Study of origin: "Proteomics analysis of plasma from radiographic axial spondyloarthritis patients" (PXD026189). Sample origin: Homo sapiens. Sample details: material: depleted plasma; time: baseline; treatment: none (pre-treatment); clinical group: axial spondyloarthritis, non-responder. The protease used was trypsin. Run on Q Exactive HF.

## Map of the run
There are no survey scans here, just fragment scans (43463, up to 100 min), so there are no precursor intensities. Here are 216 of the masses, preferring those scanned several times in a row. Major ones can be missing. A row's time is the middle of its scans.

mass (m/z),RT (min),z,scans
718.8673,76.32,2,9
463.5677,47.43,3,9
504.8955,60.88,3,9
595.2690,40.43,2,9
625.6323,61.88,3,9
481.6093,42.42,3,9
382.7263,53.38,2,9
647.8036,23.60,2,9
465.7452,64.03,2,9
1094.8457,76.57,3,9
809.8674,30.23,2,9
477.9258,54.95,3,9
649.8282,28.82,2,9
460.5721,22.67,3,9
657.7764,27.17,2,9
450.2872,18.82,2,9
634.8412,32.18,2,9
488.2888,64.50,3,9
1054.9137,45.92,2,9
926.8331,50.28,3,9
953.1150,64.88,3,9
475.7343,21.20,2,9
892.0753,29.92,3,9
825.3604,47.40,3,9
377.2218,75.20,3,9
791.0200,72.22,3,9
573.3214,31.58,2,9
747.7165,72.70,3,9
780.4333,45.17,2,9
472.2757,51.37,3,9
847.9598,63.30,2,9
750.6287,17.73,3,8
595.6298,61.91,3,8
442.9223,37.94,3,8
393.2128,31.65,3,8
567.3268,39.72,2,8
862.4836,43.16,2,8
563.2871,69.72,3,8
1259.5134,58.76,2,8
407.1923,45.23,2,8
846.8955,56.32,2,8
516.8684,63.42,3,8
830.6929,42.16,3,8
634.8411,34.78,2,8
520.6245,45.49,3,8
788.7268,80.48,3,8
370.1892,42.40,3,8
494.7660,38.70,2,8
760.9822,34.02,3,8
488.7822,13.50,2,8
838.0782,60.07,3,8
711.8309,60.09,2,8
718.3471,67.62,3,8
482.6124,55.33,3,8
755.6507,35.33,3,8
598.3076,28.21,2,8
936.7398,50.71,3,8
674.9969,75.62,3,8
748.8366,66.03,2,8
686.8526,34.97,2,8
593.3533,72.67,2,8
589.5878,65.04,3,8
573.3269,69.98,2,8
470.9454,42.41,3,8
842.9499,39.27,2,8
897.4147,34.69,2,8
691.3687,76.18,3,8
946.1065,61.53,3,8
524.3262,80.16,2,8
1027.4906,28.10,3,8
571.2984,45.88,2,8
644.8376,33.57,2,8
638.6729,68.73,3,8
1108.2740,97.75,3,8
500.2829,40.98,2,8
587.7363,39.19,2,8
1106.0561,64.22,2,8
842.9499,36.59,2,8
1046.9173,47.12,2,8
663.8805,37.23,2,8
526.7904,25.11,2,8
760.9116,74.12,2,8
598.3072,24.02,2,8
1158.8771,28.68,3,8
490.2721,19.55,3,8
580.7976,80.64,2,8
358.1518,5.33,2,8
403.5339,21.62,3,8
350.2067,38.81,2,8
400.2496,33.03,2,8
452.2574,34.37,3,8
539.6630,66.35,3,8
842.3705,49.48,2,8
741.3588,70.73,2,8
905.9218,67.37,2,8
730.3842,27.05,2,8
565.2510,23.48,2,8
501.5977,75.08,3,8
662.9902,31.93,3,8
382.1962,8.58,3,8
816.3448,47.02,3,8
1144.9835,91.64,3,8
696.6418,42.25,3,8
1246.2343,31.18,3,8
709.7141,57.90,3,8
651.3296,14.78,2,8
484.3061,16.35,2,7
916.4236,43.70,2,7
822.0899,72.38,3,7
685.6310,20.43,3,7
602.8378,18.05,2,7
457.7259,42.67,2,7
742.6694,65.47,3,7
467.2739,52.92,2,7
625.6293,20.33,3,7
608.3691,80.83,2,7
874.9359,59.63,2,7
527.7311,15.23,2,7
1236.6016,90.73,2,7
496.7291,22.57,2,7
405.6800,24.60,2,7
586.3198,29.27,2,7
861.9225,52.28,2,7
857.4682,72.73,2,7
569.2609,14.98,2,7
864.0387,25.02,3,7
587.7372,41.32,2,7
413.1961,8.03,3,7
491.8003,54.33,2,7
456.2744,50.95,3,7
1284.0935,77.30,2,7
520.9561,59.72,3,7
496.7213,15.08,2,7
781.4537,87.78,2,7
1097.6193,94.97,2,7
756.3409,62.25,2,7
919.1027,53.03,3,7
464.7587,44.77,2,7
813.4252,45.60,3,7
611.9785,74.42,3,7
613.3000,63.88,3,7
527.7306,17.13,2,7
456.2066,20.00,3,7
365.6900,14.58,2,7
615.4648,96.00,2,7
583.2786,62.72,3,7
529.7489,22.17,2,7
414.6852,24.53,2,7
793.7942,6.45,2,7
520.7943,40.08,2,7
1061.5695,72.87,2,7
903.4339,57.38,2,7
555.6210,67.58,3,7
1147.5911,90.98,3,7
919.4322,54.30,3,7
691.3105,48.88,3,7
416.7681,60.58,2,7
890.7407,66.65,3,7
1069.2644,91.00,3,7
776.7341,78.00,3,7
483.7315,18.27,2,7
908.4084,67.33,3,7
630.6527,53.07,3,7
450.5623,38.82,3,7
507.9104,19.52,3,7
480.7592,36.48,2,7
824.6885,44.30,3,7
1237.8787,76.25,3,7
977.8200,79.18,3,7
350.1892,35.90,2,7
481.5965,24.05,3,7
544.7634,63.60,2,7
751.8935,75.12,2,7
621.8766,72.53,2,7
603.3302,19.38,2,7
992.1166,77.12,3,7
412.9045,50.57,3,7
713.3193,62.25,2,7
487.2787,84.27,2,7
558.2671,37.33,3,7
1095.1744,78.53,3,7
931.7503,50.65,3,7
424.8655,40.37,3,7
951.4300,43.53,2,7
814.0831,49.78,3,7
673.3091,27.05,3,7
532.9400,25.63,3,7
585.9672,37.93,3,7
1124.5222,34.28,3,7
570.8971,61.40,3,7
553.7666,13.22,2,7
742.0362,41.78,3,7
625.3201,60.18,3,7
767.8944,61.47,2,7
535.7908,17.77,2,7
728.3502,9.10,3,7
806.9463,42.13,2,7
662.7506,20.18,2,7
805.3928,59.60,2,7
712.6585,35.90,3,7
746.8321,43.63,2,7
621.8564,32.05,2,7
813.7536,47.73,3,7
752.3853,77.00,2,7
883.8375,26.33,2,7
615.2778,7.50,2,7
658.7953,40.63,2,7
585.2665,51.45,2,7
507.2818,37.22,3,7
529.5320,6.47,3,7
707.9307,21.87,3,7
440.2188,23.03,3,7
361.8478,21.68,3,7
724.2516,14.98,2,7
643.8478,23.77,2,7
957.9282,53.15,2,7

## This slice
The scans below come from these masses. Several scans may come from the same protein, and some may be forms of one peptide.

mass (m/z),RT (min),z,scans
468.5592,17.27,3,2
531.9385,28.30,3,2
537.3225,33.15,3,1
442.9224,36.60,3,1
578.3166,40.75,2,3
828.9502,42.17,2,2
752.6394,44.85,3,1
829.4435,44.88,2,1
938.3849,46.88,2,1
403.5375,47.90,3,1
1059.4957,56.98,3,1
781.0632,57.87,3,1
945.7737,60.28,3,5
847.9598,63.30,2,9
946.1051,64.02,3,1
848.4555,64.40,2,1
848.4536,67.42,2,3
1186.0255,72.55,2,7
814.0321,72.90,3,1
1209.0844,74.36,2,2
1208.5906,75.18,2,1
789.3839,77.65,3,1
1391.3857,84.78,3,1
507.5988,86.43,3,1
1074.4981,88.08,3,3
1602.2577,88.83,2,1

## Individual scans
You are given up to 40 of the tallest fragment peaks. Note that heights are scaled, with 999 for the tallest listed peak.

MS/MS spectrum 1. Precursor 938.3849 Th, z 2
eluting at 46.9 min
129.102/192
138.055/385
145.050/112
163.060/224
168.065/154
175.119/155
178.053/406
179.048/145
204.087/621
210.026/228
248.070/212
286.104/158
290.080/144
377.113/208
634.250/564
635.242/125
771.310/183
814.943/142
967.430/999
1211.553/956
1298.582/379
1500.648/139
Peak annotations: {"y1 +C(cam)": 179.048, "y6": 634.250, "y7 +H": 771.310, "y9 +PV": 967.430, "y11 +PF": 1211.553, "y12 +S": 1298.582, "b2 +SC(cam)": 248.070, "b3 +E": 377.113, "y2-H2O": 290.080}
Candidate: SC(cam)ESNSPFPVHPGTAEC(cam)
Assignment confidence: 99%
From: Vitamin D-binding protein (GC, P02774)

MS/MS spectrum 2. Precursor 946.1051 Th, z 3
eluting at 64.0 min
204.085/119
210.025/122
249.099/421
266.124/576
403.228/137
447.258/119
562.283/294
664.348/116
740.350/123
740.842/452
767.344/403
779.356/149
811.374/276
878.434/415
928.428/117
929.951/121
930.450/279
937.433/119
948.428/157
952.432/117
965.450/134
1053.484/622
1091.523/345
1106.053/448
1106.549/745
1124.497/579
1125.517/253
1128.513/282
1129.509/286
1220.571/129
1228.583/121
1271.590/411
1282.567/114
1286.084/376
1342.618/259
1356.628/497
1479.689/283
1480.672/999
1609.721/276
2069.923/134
Peak annotations: none made
Candidate: not identified

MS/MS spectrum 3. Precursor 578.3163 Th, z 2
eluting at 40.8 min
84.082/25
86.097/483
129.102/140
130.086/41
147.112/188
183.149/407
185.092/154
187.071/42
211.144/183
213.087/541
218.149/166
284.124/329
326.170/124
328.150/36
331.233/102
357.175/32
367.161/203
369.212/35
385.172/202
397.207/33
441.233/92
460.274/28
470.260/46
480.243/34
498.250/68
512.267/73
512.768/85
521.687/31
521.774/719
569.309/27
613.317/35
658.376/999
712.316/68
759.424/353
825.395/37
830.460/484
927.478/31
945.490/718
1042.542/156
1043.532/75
Peak annotations: {"y1 +K": 147.112, "y2 +A": 218.149, "y3 +L": 331.233, "y4 +E": 460.274, "y6 +PT": 658.376, "y7 +T": 759.424, "y8 +A": 830.460, "y9 +D": 945.490, "y10 +P": 1042.542, "y10 2+": 521.774, "b2 +LP": 211.144, "b3 +D": 326.170, "b4 +A": 397.207, "b5 +T": 498.250, "b8 +PTE": 825.395, "y1-H2O": 129.102, "y1-NH3": 130.086, "y9-H2O": 927.478, "y10-H2O 2+": 512.768, "b5-H2O": 480.243, "a2": 183.149, "a4": 369.212, "a5": 470.260, "prec-H2O 2+": 569.309, "internal-PD-CO": 185.092, "internal-DA": 187.071, "internal-PD": 213.087, "internal-PDA": 284.124, "internal-PTE": 328.150, "internal-PDAT": 385.172, "internal-PTEL": 441.233, "internal-PTELA": 512.267, "imm. K-NH3": 84.082, "imm. L/I": 86.097}
Candidate: LPDATPTELAK
Assignment confidence: 99%
From: Vitamin D-binding protein (GC, P02774)

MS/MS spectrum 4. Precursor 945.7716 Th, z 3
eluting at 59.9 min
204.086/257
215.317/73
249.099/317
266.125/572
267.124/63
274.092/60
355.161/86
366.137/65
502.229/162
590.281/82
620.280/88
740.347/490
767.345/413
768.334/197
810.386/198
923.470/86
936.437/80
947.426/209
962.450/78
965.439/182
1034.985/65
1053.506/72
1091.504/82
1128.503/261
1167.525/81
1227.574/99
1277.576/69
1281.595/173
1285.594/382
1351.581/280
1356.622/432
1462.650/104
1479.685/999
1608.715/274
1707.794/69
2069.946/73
Peak annotations: {"y6": 810.386, "y7 +I": 923.470, "y9 +DE": 1167.525, "y10 +N": 1281.595, "y12 +PT": 1479.685, "y12 2+": 740.347, "y13 +E": 1608.715, "y14 +V": 1707.794, "y17 2+ +PTY": 1034.985, "y21 2+": 1285.594, "b2 +HQ": 266.125, "b5 +PQE": 620.280, "b6 +F": 767.345, "b8 +PT": 965.439, "b9 +Y": 1128.503, "b10 +V": 1227.574, "b11 +E": 1356.622, "y12-NH3": 1462.650, "b2-NH3": 249.099, "b8-H2O": 947.426, "internal-PQE": 355.161, "internal-PQEF": 502.229, "internal-PTYVE": 590.281}
Candidate: HQPQEFPTYVEPTNDEIC(cam)EAFRK
Assignment confidence: 99%
From: Vitamin D-binding protein (GC, P02774)

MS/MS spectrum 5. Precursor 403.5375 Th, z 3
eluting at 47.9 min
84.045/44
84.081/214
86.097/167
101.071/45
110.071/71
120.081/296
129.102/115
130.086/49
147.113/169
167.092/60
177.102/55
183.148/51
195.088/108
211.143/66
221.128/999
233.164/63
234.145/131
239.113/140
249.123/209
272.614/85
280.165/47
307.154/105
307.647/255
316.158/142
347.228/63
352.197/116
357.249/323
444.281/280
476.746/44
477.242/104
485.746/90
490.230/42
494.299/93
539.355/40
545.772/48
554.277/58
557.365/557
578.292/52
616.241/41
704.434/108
Peak annotations: {"y1 +K": 147.113, "y2 +S": 234.145, "y3 +L": 347.228, "y4 +F": 494.299, "y8 2+": 485.746, "y9 2+ +H": 554.277, "b2 +TH": 239.113, "b3 +L": 352.197, "b5 +PE(ca)": 616.241, "y1-H2O": 129.102, "y1-NH3": 130.086, "y8-H2O 2+": 476.746, "y8-NH3 2+": 477.242, "y9-NH3 2+": 545.772, "imm. K-NH3": 84.081, "imm. L/I": 86.097, "imm. H": 110.071, "imm. F": 120.081}
Candidate: THLPEVFLSK with a calcium ion in place of two protons (+37.947 Da); the site is not settled
Assignment confidence: 90%
From: Vitamin D-binding protein (GC, P02774)

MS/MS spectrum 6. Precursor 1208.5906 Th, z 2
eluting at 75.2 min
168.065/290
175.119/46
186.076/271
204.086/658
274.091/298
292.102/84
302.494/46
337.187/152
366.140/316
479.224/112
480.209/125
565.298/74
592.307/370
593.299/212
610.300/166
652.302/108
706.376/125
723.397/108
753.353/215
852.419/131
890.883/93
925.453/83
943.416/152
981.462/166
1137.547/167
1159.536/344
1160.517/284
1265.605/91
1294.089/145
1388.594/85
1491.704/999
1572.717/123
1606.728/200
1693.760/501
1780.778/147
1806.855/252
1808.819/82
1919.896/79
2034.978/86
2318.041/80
Peak annotations: {"y1 +R": 175.119, "y5": 652.302, "y6 +T": 753.353, "y7 +V": 852.419, "y8 +E": 981.462, "y10 +GV": 1137.547, "y11 +Q": 1265.605, "y13 +PE": 1491.704, "y14 +D": 1606.728, "y15 +S": 1693.760, "y16 +L": 1806.855, "y18 +N(deam)L": 2034.978, "b7": 723.397, "b9 +SD": 925.453, "b5-H2O": 479.224, "b5-NH3": 480.209, "b6-H2O": 592.307, "b6-NH3": 593.299, "b7-NH3": 706.376}
Candidate: QGPVN(deam)LLSDPEQGVEVTGQYER
Assignment confidence: 90%
From: Inter-alpha-trypsin inhibitor heavy chain H4 (ITIH4, Q14624)

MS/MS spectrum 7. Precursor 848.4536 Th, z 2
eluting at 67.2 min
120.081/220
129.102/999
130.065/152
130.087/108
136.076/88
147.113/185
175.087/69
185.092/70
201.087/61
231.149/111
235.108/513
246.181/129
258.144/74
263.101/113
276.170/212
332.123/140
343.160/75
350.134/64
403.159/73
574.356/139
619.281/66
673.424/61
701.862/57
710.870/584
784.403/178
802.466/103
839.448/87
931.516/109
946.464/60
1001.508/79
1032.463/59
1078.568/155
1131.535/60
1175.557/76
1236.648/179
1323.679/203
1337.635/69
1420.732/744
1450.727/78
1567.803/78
Peak annotations: {"y1 +K": 147.113, "y2 +V": 246.181, "y5 +SQL": 574.356, "y6 +V": 673.424, "y7 +Q(deam)": 802.466, "y8 +E": 931.516, "y11 +GTF": 1236.648, "y12 +S": 1323.679, "y13 +P": 1420.732, "y13 2+": 710.870, "y14 +F": 1567.803, "y14 2+": 784.403, "b2 +KF": 276.170, "b12": 1337.635, "b13 +L": 1450.727, "y1-H2O": 129.102, "y1-NH3": 130.087, "y13-H2O 2+": 701.862, "prec-H2O 2+": 839.448, "internal-PS": 185.092, "internal-PSGT": 343.160, "imm. F": 120.081}
Candidate: KFPSGTFEQ(deam)VSQLVK
Assignment confidence: 99%
From: Vitamin D-binding protein (GC, P02774)

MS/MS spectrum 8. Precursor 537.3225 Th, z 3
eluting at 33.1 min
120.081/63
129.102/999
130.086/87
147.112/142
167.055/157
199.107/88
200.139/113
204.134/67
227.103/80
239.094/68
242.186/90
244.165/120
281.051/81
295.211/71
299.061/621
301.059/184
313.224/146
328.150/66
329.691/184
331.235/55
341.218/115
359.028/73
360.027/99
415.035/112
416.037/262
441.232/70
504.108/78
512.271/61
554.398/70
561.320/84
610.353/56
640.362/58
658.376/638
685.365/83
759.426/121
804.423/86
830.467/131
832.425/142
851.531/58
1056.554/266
Peak annotations: none made
Candidate: no confident match

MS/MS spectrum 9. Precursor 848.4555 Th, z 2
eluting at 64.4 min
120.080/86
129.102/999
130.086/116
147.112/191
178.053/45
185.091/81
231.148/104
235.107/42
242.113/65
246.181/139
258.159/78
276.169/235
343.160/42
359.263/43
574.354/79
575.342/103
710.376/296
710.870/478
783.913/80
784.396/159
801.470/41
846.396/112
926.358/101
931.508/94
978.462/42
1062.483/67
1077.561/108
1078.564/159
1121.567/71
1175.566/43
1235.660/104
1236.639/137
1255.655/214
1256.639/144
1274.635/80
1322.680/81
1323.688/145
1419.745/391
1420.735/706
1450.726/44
The same precursor as scan 7, but 3 min earlier. A modification may sit on another residue here, which would move the fragments between the two sites. The peaks in common include that scan's y1, y2, y8, y11, y12, y13, y13 2+ and y14 2+.
Peak annotations: {"y1 +K": 147.112, "y2 +V": 246.181, "y3 +L": 359.263, "y5 +SQ(deam)": 575.342, "y8 +EQV": 931.508, "y9 +F": 1078.564, "y11 +GT": 1236.639, "y12 +S": 1323.688, "y13 +P": 1420.735, "y13 2+": 710.870, "y14 2+ +F": 784.396, "b2 +KF": 276.169, "b10": 1121.567, "b13 +SQ(deam)L": 1450.726, "y1-H2O": 129.102, "y1-NH3": 130.086, "b2-H2O": 258.159, "internal-PS": 185.091, "internal-PSG": 242.113, "internal-PSGT": 343.160, "imm. F": 120.080}
Candidate: KFPSGTFEQVSQ(deam)LVK
Assignment confidence: 85%
Alternative assignments: KFPSGTFEQ(deam)VSQLVK - 10%
Positional isomers that this scan does not fully resolve.
From: Vitamin D-binding protein (GC, P02774)

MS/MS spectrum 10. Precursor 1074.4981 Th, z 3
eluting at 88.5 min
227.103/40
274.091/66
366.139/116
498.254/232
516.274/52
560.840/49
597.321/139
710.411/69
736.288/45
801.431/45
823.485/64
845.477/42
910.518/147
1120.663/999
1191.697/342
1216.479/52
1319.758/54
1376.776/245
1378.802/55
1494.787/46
Peak annotations: {"y4": 498.254, "y5 +V": 597.321, "y6 +L": 710.411, "y7 +L": 823.485, "y8 +S": 910.518, "y10 +PL": 1120.663, "y10 2+": 560.840, "y11 +A": 1191.697, "y12 +Q": 1319.758, "y13 +G": 1376.776, "b9": 1216.479, "b6-H2O": 736.288}
Candidate: EYAN(deam)QFM(ox)WEYSTNYGQAPLSLLVSYTK at M+1
Assignment confidence: 55%
Alternative assignments: EYANQFM(ox)WEYSTN(deam)YGQAPLSLLVSYTK at M+1 - 15%; EYANQ(deam)FM(ox)WEYSTN(deam)YGQAPLSLLVSYTK - 5%; EYAN(deam)QFM(ox)WEYSTN(deam)YGQAPLSLLVSYTK - 5%
From: Vitamin D-binding protein (GC, P02774), if the peptide is right

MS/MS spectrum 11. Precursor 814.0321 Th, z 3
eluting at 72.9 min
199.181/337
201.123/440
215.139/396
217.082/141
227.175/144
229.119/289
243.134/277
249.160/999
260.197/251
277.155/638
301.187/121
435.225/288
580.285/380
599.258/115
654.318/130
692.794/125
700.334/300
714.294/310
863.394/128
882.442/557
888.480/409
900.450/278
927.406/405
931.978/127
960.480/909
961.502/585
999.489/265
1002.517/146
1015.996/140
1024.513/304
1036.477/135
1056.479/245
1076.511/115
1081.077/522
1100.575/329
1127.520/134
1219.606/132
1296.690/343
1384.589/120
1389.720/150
Peak annotations: {"y4": 599.258, "y5 +D": 714.294, "y7 +NV": 927.406, "y9 +TV": 1127.520, "y11 +PC(cam)": 1384.589, "y11 2+": 692.794, "b6": 654.318, "b9 +C(cam)LE": 1056.479, "y7-CH4SO": 863.394}
Candidate: WSSPPVC(cam)LEPC(cam)TVNVDYM(ox)NR
Assignment confidence: 90%
From: Coagulation factor XIII B chain (F13B, P05160)

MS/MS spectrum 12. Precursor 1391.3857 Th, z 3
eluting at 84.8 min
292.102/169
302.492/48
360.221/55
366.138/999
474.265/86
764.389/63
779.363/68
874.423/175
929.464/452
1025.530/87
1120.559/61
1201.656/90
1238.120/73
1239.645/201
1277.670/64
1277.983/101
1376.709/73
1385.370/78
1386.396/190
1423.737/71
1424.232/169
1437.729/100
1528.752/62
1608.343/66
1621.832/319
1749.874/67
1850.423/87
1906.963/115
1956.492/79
Peak annotations: {"y3 +VNK": 360.221, "y4 +N": 474.265, "y9": 929.464, "b9": 1025.530, "b13 2+": 764.389, "b24 2+": 1423.737, "b28 2+": 1621.832, "y34-NH3 2+": 1906.963, "prec-NH3 3+": 1385.370, "b24 2+ isotope": 1424.232}
Candidate: ILDDLSPRDQFNLIVFSTEATQWRPSLVPASAENVNK at M+1
Assignment confidence: 55%
From: Inter-alpha-trypsin inhibitor heavy chain H4 (ITIH4, Q14624), if the peptide is right

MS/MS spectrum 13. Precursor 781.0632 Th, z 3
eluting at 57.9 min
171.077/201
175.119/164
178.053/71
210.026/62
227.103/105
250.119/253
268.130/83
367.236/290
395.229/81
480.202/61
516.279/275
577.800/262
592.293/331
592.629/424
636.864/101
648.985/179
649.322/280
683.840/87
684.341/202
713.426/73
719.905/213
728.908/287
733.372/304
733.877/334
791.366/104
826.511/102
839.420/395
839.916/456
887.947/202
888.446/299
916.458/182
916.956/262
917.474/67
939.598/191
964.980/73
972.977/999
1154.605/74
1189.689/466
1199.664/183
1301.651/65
Peak annotations: {"y1 +R": 175.119, "y9": 1154.605, "y9 2+": 577.800, "y11 2+ +PD": 683.840, "y12 2+ +V": 733.372, "y14 2+ +PD": 839.420, "y15 2+ +P": 887.947, "y16 2+ +G": 916.458, "y17 2+ +P": 964.980, "b15 2+": 733.877, "b4-H2O": 395.229, "y14 2+ isotope": 839.916, "y15 2+ isotope": 888.446, "y16 2+ isotope": 916.956}
Candidate: Q(deam)LGLPGPPDVPDHAAYHPFRR
Assignment confidence: 40%
From: Inter-alpha-trypsin inhibitor heavy chain H4 (ITIH4, Q14624), if the peptide is right

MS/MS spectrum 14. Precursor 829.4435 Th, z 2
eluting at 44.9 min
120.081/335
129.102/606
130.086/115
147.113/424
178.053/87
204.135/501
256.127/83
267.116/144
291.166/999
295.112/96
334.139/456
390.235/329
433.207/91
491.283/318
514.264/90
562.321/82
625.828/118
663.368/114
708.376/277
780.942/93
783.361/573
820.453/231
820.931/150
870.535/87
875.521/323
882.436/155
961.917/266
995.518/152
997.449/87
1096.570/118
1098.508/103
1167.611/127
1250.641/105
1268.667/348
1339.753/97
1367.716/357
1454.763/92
Peak annotations: {"y1 +K": 147.113, "y2 +G": 204.135, "y3 +S": 291.166, "y4 +V": 390.235, "y5 +T": 491.283, "y6 +A": 562.321, "y7 +T": 663.368, "y9 +VL": 875.521, "y14 2+": 708.376, "b4": 514.264, "b7 +GPD": 783.361, "b8 +V": 882.436, "b9 +L": 995.518, "b10 +T": 1096.570, "b11 +A": 1167.611, "b12 +T": 1268.667, "b13 +V": 1367.716, "b14 +S": 1454.763, "y1-H2O": 129.102, "y1-NH3": 130.086, "b8-NH3 2+": 433.207, "b12-H2O": 1250.641, "b12-H2O 2+": 625.828, "prec-NH3 2+": 820.931}
Candidate: LQ(deam)DRGPDVLTATVSGK
Assignment confidence: 98%
From: Inter-alpha-trypsin inhibitor heavy chain H4 (ITIH4, Q14624)

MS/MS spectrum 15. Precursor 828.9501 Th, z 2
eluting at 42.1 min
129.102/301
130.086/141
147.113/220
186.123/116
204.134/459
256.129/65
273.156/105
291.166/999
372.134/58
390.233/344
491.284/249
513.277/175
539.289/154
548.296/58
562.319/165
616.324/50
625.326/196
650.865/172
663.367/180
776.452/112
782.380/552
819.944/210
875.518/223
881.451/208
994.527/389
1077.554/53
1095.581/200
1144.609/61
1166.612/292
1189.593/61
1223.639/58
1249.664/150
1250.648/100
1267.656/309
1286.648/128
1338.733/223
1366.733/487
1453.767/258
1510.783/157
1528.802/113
Relative to scan 14, this peptide measures about 0.99 Da lighter. The peaks in common include that scan's y1, y2, y3, y4, y5, y6, y7 and y9. Shifted by that mass: scan 14's b4 to 513.277, b7 to 782.380, b8 to 881.451, b9 to 994.527, b10 to 1095.581.
Peak annotations: {"y1 +K": 147.113, "y2 +G": 204.134, "y3 +S": 291.166, "y4 +V": 390.233, "y5 +T": 491.284, "y6 +A": 562.319, "y7 +T": 663.367, "y8 +L": 776.452, "y9 +V": 875.518, "y12 +GPD": 1144.609, "y13 2+ +R": 650.865, "b4": 513.277, "b7 +GPD": 782.380, "b8 +V": 881.451, "b9 +L": 994.527, "b10 +T": 1095.581, "b10 2+": 548.296, "b11 +A": 1166.612, "b12 +T": 1267.656, "b13 +V": 1366.733, "b14 +S": 1453.767, "b15 +G": 1510.783, "y1-H2O": 129.102, "y1-NH3": 130.086, "y2-H2O": 186.123, "y3-H2O": 273.156, "b10-H2O 2+": 539.289, "b12-H2O": 1249.664, "b12-NH3": 1250.648, "b12-H2O 2+": 625.326, "a13": 1338.733, "prec-H2O 2+": 819.944}
Candidate: LQDRGPDVLTATVSGK
Assignment confidence: 99%
From: Inter-alpha-trypsin inhibitor heavy chain H4 (ITIH4, Q14624)

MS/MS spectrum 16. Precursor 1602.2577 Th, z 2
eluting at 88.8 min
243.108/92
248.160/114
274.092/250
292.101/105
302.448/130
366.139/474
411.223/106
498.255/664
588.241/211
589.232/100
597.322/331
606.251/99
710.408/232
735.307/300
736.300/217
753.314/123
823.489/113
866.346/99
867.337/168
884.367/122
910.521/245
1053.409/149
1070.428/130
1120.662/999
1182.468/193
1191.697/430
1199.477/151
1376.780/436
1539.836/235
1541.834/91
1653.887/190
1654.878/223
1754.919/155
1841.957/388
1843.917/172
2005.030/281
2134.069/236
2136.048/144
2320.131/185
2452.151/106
Peak annotations: {"y2 +TK": 248.160, "y3 +Y": 411.223, "y4 +S": 498.255, "y5 +V": 597.322, "y6 +L": 710.408, "y7 +L": 823.489, "y8 +S": 910.521, "y10 +PL": 1120.662, "y11 +A": 1191.697, "y13 +GQ": 1376.780, "y14 +Y": 1539.836, "y15 +N": 1653.887, "y16 +T": 1754.919, "y17 +S": 1841.957, "y18 +Y": 2005.030, "y19 +E": 2134.069, "y20 +W": 2320.131, "b5": 606.251, "b6 +F": 753.314, "b7 +M": 884.367, "b8 +W": 1070.428, "b9 +E": 1199.477, "b5-H2O": 588.241, "b5-NH3": 589.232, "b6-H2O": 735.307, "b6-NH3": 736.300, "b7-H2O": 866.346, "b7-NH3": 867.337, "b8-NH3": 1053.409, "b9-NH3": 1182.468, "internal-NQ": 243.108, "y15 isotope": 1654.878}
Candidate: EYANQFMWEYSTNYGQAPLSLLVSYTK
Assignment confidence: 99%
From: Vitamin D-binding protein (GC, P02774)

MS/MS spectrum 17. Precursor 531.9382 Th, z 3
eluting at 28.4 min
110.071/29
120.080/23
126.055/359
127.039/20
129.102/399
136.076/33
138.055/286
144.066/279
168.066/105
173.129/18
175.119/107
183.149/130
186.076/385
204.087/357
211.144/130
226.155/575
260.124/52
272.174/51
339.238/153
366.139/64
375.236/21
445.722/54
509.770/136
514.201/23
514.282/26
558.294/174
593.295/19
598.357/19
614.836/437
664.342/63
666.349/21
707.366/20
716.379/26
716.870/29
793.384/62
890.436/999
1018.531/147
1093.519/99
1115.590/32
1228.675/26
Peak annotations: {"y1 +R": 175.119, "y2 +P": 272.174, "y6": 664.342, "y7 +E": 793.384, "y8 +P": 890.436, "y8 2+": 445.722, "y9 +K": 1018.531, "y9 2+": 509.770, "y10 +P": 1115.590, "y10 2+": 558.294, "b2 +IP": 211.144, "b3 +K": 339.238, "a2": 183.149, "HexNAc fragment": 138.055, "HexNAc fragment": 144.066, "HexNAc-2H2O": 168.066, "HexNAc-H2O": 186.076, "HexNAc": 204.087, "HexHexNAc": 366.139, "Y0 2+": 614.836, "Y1 2+": 716.379, "Y0": 1228.675, "internal-PK": 226.155, "imm. F": 120.080}
Candidate: IPKPEASFSPR, carrying O-linked sugar of composition HexNAc1Hex1 (+365.132 Da) at an undetermined site
Assignment confidence: 90%
From: Inter-alpha-trypsin inhibitor heavy chain H4 (ITIH4, Q14624)

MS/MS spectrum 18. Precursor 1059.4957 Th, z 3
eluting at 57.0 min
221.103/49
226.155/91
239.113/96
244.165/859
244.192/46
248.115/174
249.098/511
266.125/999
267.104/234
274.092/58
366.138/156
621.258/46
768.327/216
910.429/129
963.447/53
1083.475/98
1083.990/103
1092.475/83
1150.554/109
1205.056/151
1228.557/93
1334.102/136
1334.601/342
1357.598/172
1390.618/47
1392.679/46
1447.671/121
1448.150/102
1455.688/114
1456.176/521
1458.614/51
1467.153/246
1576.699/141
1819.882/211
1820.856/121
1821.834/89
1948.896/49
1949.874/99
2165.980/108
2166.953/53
Peak annotations: {"y2 +PK": 244.165, "y9": 1150.554, "y11 +EI": 1392.679, "y15": 1819.882, "y15 2+": 910.429, "y16 +E": 1948.896, "y20 2+": 1205.056, "y24 2+": 1456.176, "b2 +HQ": 266.125, "b5 +PQ(deam)E": 621.258, "b6 +F": 768.327, "b10": 1228.557, "b11 +E": 1357.598, "b24 2+": 1467.153, "y2-H2O": 226.155, "y22-H2O 2+": 1334.102, "y22-NH3 2+": 1334.601, "y24-NH3 2+": 1447.671, "b2-H2O": 248.115, "b2-NH3": 249.098, "b24-NH3 2+": 1458.614}
Candidate: HQPQ(deam)EFPTYVEPTNDEIC(cam)EAFRKDPK
Assignment confidence: 85%
From: Vitamin D-binding protein (GC, P02774)

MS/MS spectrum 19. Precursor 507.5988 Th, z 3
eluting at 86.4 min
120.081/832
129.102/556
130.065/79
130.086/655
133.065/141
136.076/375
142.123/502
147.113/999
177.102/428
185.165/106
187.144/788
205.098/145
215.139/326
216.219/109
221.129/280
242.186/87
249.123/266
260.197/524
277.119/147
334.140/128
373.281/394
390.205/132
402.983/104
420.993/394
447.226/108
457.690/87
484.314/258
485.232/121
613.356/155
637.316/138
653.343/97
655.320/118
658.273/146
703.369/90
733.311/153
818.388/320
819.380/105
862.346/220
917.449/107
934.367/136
Peak annotations: {"y1 +K": 147.113, "y2 +L": 260.197, "y3 +L": 373.281, "y3 2+": 187.144, "y5 +E(al)E": 655.320, "y6 +Y": 818.388, "y7 +V": 917.449, "b2 +IT": 215.139, "y1-H2O": 129.102, "y1-NH3": 130.086, "y2-H2O": 242.186, "y4-H2O": 484.314, "y5-H2O": 637.316, "internal-TF-CO": 221.129, "internal-TF": 249.123, "internal-FE": 277.119, "internal-FEL": 390.205, "imm. F": 120.081, "imm. Y": 136.076}
Candidate: ITFELVYEELLK and an aluminium ion in place of three protons (+23.958 Da), position not fixed by the fragments
Assignment confidence: 90%
From: Inter-alpha-trypsin inhibitor heavy chain H4 (ITIH4, Q14624)

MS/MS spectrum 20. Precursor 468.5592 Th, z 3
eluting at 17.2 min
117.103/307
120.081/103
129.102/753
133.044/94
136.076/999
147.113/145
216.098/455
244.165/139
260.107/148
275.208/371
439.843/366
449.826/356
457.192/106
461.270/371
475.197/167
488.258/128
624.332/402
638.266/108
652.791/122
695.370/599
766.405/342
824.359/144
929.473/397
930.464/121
Peak annotations: {"y1 +K": 147.113, "y2 +K": 275.208, "y4 +GE": 461.270, "y5 +Y": 624.332, "y6 +A": 695.370, "y7 +A": 766.405, "y8 +Y": 929.473, "y11 2+ +C(cam)SQ": 652.791, "b2 +VC(cam)": 260.107, "b4 +SQ": 475.197, "b5 +Y": 638.266, "y1-H2O": 129.102, "b4-H2O": 457.192, "internal-SQ": 216.098, "imm. C(cam)": 133.044, "imm. Y": 136.076}
Candidate: VC(cam)SQYAAYGEKK
Assignment confidence: 99%
From: Vitamin D-binding protein (GC, P02774)

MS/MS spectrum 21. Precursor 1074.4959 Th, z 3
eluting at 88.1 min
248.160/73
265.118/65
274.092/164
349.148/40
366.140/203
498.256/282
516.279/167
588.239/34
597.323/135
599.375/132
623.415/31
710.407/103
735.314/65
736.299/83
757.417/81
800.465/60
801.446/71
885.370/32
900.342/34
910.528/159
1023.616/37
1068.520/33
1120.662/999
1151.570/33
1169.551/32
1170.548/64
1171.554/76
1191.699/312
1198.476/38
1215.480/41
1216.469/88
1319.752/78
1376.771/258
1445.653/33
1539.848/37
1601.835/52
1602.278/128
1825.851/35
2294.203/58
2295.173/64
Peak annotations: {"y2 +TK": 248.160, "y4 +SY": 498.256, "y5 +V": 597.323, "y6 +L": 710.407, "y8 +SL": 910.528, "y9 +L": 1023.616, "y10 +P": 1120.662, "y11 +A": 1191.699, "y12 +Q": 1319.752, "y13 +G": 1376.771, "y14 +Y": 1539.848, "b7": 900.342, "b9 +WE": 1215.480, "b5-H2O": 588.239, "b6-H2O": 735.314, "b6-NH3": 736.299, "a2": 265.118, "internal-YAN": 349.148, "internal-PLSLLV": 623.415}
Candidate: EYANQFM(ox)WEYSTN(deam)YGQAPLSLLVSYTK at M+1
Assignment confidence: 70%
From: Vitamin D-binding protein (GC, P02774), if the peptide is right

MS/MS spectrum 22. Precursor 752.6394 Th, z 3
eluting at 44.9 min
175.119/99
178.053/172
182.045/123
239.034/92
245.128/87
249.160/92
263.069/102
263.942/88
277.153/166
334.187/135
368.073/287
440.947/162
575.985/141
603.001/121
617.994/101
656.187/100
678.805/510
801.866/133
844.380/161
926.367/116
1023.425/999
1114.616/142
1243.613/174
Peak annotations: {"y8": 926.367, "y9 +P": 1023.425, "y12 2+ +PVH": 678.805, "y15 2+ +SPF": 844.380, "b2 +SC(triox)": 239.034, "b3 +E": 368.073, "b6 +SNS": 656.187, "internal-PF": 245.128, "internal-PVH": 334.187}
Candidate: SC(triox)ESNSPFPVHPGTAEC(cam)C(cam)TK
Assignment confidence: 40%
From: Vitamin D-binding protein (GC, P02774), if the peptide is right

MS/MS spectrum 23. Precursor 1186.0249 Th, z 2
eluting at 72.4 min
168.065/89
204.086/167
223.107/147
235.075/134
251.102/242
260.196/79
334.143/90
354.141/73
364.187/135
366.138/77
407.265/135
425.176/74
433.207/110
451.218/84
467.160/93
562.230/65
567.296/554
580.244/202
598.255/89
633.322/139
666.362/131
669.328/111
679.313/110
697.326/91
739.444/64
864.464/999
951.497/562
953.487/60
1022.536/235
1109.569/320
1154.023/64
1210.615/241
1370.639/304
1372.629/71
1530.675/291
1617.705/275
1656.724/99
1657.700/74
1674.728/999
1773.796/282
Peak annotations: {"y2 +LK": 260.196, "y3 +F": 407.265, "y4 +C(cam)": 567.296, "y5 +V": 666.362, "y7 +PT": 864.464, "y8 +S": 951.497, "y9 +A": 1022.536, "y10 +S": 1109.569, "y11 +T": 1210.615, "y12 +C(cam)": 1370.639, "y13 +C(cam)": 1530.675, "y14 +S": 1617.705, "y15 +G": 1674.728, "y16 +V": 1773.796, "b2 +SY": 251.102, "b3 +L": 364.187, "b4 +S": 451.218, "b5 +M(ox)": 598.255, "b6 +V": 697.326, "y15-H2O": 1656.724, "y15-NH3": 1657.700, "b4-H2O": 433.207, "b5-H2O": 580.244, "b6-CH4SO": 633.322, "b6-H2O": 679.313, "a2": 223.107, "a6": 669.328, "prec-CH4SO 2+": 1154.023, "internal-SM(ox)": 235.075, "internal-SM(ox)V": 334.143}
Candidate: SYLSM(ox)VGSC(cam)C(cam)TSASPTVC(cam)FLK
Assignment confidence: 99%
From: Vitamin D-binding protein (GC, P02774)

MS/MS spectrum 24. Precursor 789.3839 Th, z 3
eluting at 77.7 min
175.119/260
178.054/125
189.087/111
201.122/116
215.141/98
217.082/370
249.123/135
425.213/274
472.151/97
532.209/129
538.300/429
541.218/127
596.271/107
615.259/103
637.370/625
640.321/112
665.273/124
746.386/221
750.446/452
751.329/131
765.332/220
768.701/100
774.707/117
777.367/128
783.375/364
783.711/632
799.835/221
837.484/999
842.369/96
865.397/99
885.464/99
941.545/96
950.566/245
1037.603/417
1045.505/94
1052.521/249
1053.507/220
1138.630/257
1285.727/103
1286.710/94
Peak annotations: {"y1 +R": 175.119, "y3 +YS": 425.213, "y4 +L": 538.300, "y5 +V": 637.370, "y6 +L": 750.446, "y7 +S": 837.484, "y8 +L": 950.566, "y9 +S": 1037.603, "y10 +T": 1138.630, "y11 +F": 1285.727, "y18 2+": 1045.505, "b9 2+": 541.218, "b11 2+ +FT": 665.273, "b13 2+ +SL": 765.332, "b15 2+ +SL": 865.397, "b5-H2O": 596.271, "b9-H2O 2+": 532.209, "b14-H2O 2+": 799.835, "a2": 249.123, "prec-H2O 3+": 783.375, "prec-NH3 3+": 783.711, "internal-TS": 189.087, "internal-SL": 201.122}
Candidate: EFSHLGKEDFTSLSLVLYSR, carrying a calcium ion in place of two protons (+37.947 Da) at an undetermined site
Assignment confidence: 90%
From: Vitamin D-binding protein (GC, P02774)

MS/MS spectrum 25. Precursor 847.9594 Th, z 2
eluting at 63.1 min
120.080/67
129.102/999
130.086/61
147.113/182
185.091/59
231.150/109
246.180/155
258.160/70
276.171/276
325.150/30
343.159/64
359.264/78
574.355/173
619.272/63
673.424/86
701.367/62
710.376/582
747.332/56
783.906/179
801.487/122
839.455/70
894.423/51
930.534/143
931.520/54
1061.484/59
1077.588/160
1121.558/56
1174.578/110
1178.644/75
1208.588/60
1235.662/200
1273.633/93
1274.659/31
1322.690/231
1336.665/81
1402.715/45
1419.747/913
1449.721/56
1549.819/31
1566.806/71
Compared with scan 7, this peptide measures about 0.99 Da lighter. The peaks in common include that scan's b2, y1, y2, y5 and y6. Moved by the same mass: that scan's b12 to 1336.665, b13 to 1449.721, y7 to 801.487, y8 to 930.534, y11 to 1235.662.
Peak annotations: {"y1 +K": 147.113, "y2 +V": 246.180, "y3 +L": 359.264, "y5 +SQ": 574.355, "y6 +V": 673.424, "y7 +Q": 801.487, "y8 +E": 930.534, "y9 +F": 1077.588, "y10 +T": 1178.644, "y11 +G": 1235.662, "y12 +S": 1322.690, "y13 +P": 1419.747, "y13 2+": 710.376, "y14 +F": 1566.806, "y14 2+": 783.906, "b2 +KF": 276.171, "b8": 894.423, "b10 +QV": 1121.558, "b11 +S": 1208.588, "b12 +Q": 1336.665, "b13 +L": 1449.721, "y1-H2O": 129.102, "y1-NH3": 130.086, "y13-NH3": 1402.715, "y13-H2O 2+": 701.367, "b2-H2O": 258.160, "prec-NH3 2+": 839.455, "internal-PS": 185.091, "internal-PSGT": 343.159, "internal-PSGTFE": 619.272, "imm. F": 120.080}
Candidate: KFPSGTFEQVSQLVK
Assignment confidence: 99%
From: Vitamin D-binding protein (GC, P02774)

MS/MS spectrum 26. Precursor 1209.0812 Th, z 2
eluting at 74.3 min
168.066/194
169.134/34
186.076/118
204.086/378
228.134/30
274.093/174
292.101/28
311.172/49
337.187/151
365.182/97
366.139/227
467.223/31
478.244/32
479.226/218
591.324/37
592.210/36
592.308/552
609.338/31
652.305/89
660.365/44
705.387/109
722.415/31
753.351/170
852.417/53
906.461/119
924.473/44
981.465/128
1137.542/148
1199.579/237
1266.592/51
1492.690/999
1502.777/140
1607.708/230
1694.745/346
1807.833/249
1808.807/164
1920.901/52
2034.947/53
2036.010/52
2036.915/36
Peak annotations: {"y3 +YER": 467.223, "y5 +GQ": 652.305, "y6 +T": 753.351, "y7 +V": 852.417, "y8 +E": 981.465, "y10 +GV": 1137.542, "y11 +Q(deam)": 1266.592, "y13 +PE": 1492.690, "y14 +D": 1607.708, "y15 +S": 1694.745, "y16 +L": 1807.833, "y17 +L": 1920.901, "y18 +N": 2034.947, "b6": 609.338, "b7 +L": 722.415, "b9 +SD": 924.473, "b4-NH3": 365.182, "b5-H2O": 478.244, "b5-NH3": 479.226, "b6-H2O": 591.324, "b6-NH3": 592.308, "b7-NH3": 705.387, "b9-H2O": 906.461, "prec-H2O 2+": 1199.579, "internal-NL": 228.134, "internal-PVN": 311.172}
Candidate: QGPVNLLSDPEQ(deam)GVEVTGQYER at M+1
Assignment confidence: 90%
From: Inter-alpha-trypsin inhibitor heavy chain H4 (ITIH4, Q14624)

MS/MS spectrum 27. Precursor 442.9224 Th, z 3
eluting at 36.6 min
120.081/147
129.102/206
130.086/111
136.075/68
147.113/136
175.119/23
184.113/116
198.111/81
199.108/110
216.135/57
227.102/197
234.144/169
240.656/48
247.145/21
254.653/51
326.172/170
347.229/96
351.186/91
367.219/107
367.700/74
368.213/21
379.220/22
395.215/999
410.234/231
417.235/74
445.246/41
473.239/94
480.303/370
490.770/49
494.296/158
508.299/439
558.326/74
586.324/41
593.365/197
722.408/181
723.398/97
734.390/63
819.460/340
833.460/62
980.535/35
Relative to scan 5, this peptide measures about 118.15 Da heavier. The peaks in common include scan 5's y1, y2, y3 and y4. Shifted by that mass: that scan's b5 to 734.390 (b6 here).
Peak annotations: {"y1 +K": 147.113, "y2 +S": 234.144, "y3 +L": 347.229, "y4 +F": 494.296, "y5 +V": 593.365, "y6 +E": 722.408, "y7 +P": 819.460, "y7 2+": 410.234, "b3 +RTH": 395.215, "b3 2+": 198.111, "b4 +L": 508.299, "b4 2+": 254.653, "b6 +PE": 734.390, "b6 2+": 367.700, "b7 +V": 833.460, "b7 2+": 417.235, "b8 +F": 980.535, "b8 2+": 490.770, "y1-H2O": 129.102, "y1-NH3": 130.086, "y2-H2O": 216.135, "a3": 367.219, "a4": 480.303, "internal-PE-CO": 199.108, "internal-PE": 227.102, "internal-VF": 247.145, "internal-PEV": 326.172, "internal-PEVF": 473.239, "internal-PEVFL": 586.324, "imm. F": 120.081}
Candidate: RTHLPEVFLSK
Assignment confidence: 99%
From: Vitamin D-binding protein (GC, P02774)

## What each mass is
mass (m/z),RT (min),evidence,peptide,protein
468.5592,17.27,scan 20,VC(cam)SQYAAYGEKK,GC
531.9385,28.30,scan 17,IPKPEASFSPR with O-linked sugar of composition HexNAc1Hex1 (+365.132 Da); the site is not settled,ITIH4
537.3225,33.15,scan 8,not assigned,-
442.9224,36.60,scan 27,RTHLPEVFLSK,GC
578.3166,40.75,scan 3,LPDATPTELAK,GC
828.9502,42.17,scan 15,LQDRGPDVLTATVSGK,ITIH4
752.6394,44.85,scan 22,SC(triox)ESNSPFPVHPGTAEC(cam)C(cam)TK (only a guess),"GC, if the peptide is right"
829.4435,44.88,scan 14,LQ(deam)DRGPDVLTATVSGK,ITIH4
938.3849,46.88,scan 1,SC(cam)ESNSPFPVHPGTAEC(cam),GC
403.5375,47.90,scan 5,"THLPEVFLSK and a calcium ion in place of two protons (+37.947 Da), position not fixed by the fragments",GC
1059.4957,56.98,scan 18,HQPQ(deam)EFPTYVEPTNDEIC(cam)EAFRKDPK,GC
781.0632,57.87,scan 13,Q(deam)LGLPGPPDVPDHAAYHPFRR (only a guess),"ITIH4, if the peptide is right"
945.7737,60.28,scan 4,HQPQEFPTYVEPTNDEIC(cam)EAFRK,GC
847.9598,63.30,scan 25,KFPSGTFEQVSQLVK,GC
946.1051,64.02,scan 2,not assigned,-
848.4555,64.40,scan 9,KFPSGTFEQVSQ(deam)LVK (site uncertain),GC
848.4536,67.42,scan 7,KFPSGTFEQ(deam)VSQLVK,GC
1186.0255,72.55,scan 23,SYLSM(ox)VGSC(cam)C(cam)TSASPTVC(cam)FLK,GC
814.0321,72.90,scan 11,WSSPPVC(cam)LEPC(cam)TVNVDYM(ox)NR,F13B
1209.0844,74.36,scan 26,QGPVNLLSDPEQ(deam)GVEVTGQYER at M+1,ITIH4
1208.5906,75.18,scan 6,QGPVN(deam)LLSDPEQGVEVTGQYER,ITIH4
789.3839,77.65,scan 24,"EFSHLGKEDFTSLSLVLYSR and a calcium ion in place of two protons (+37.947 Da), position not fixed by the fragments",GC
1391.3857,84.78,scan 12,ILDDLSPRDQFNLIVFSTEATQWRPSLVPASAENVNK at M+1 (uncertain),"ITIH4, if the peptide is right"
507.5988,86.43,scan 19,"ITFELVYEELLK and an aluminium ion in place of three protons (+23.958 Da), position not fixed by the fragments",ITIH4
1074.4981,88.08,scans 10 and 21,EYANQFM(ox)WEYSTN(deam)YGQAPLSLLVSYTK at M+1 (uncertain),"GC, if the peptide is right"
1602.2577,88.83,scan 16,EYANQFMWEYSTNYGQAPLSLLVSYTK,GC

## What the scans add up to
- Scans 1, 3, 4, 5, 7, 9, 16, 18, 20, 23, 24, 25 and 27: 11 peptides of Vitamin D-binding protein (GC, P02774). These scans cover residues 31-65, 95-111, 128-201, 219-230, 353-363 and 430-440 of its 474 residues. Scans 10, 21 and 22 may belong here too.
- Scans 6, 14, 15, 17, 19 and 26: 4 peptides of Inter-alpha-trypsin inhibitor heavy chain H4 (ITIH4, Q14624). These scans cover residues 140-151, 497-512, 634-644 and 754-775 of its 930 residues. Scans 12 and 13 may belong here too.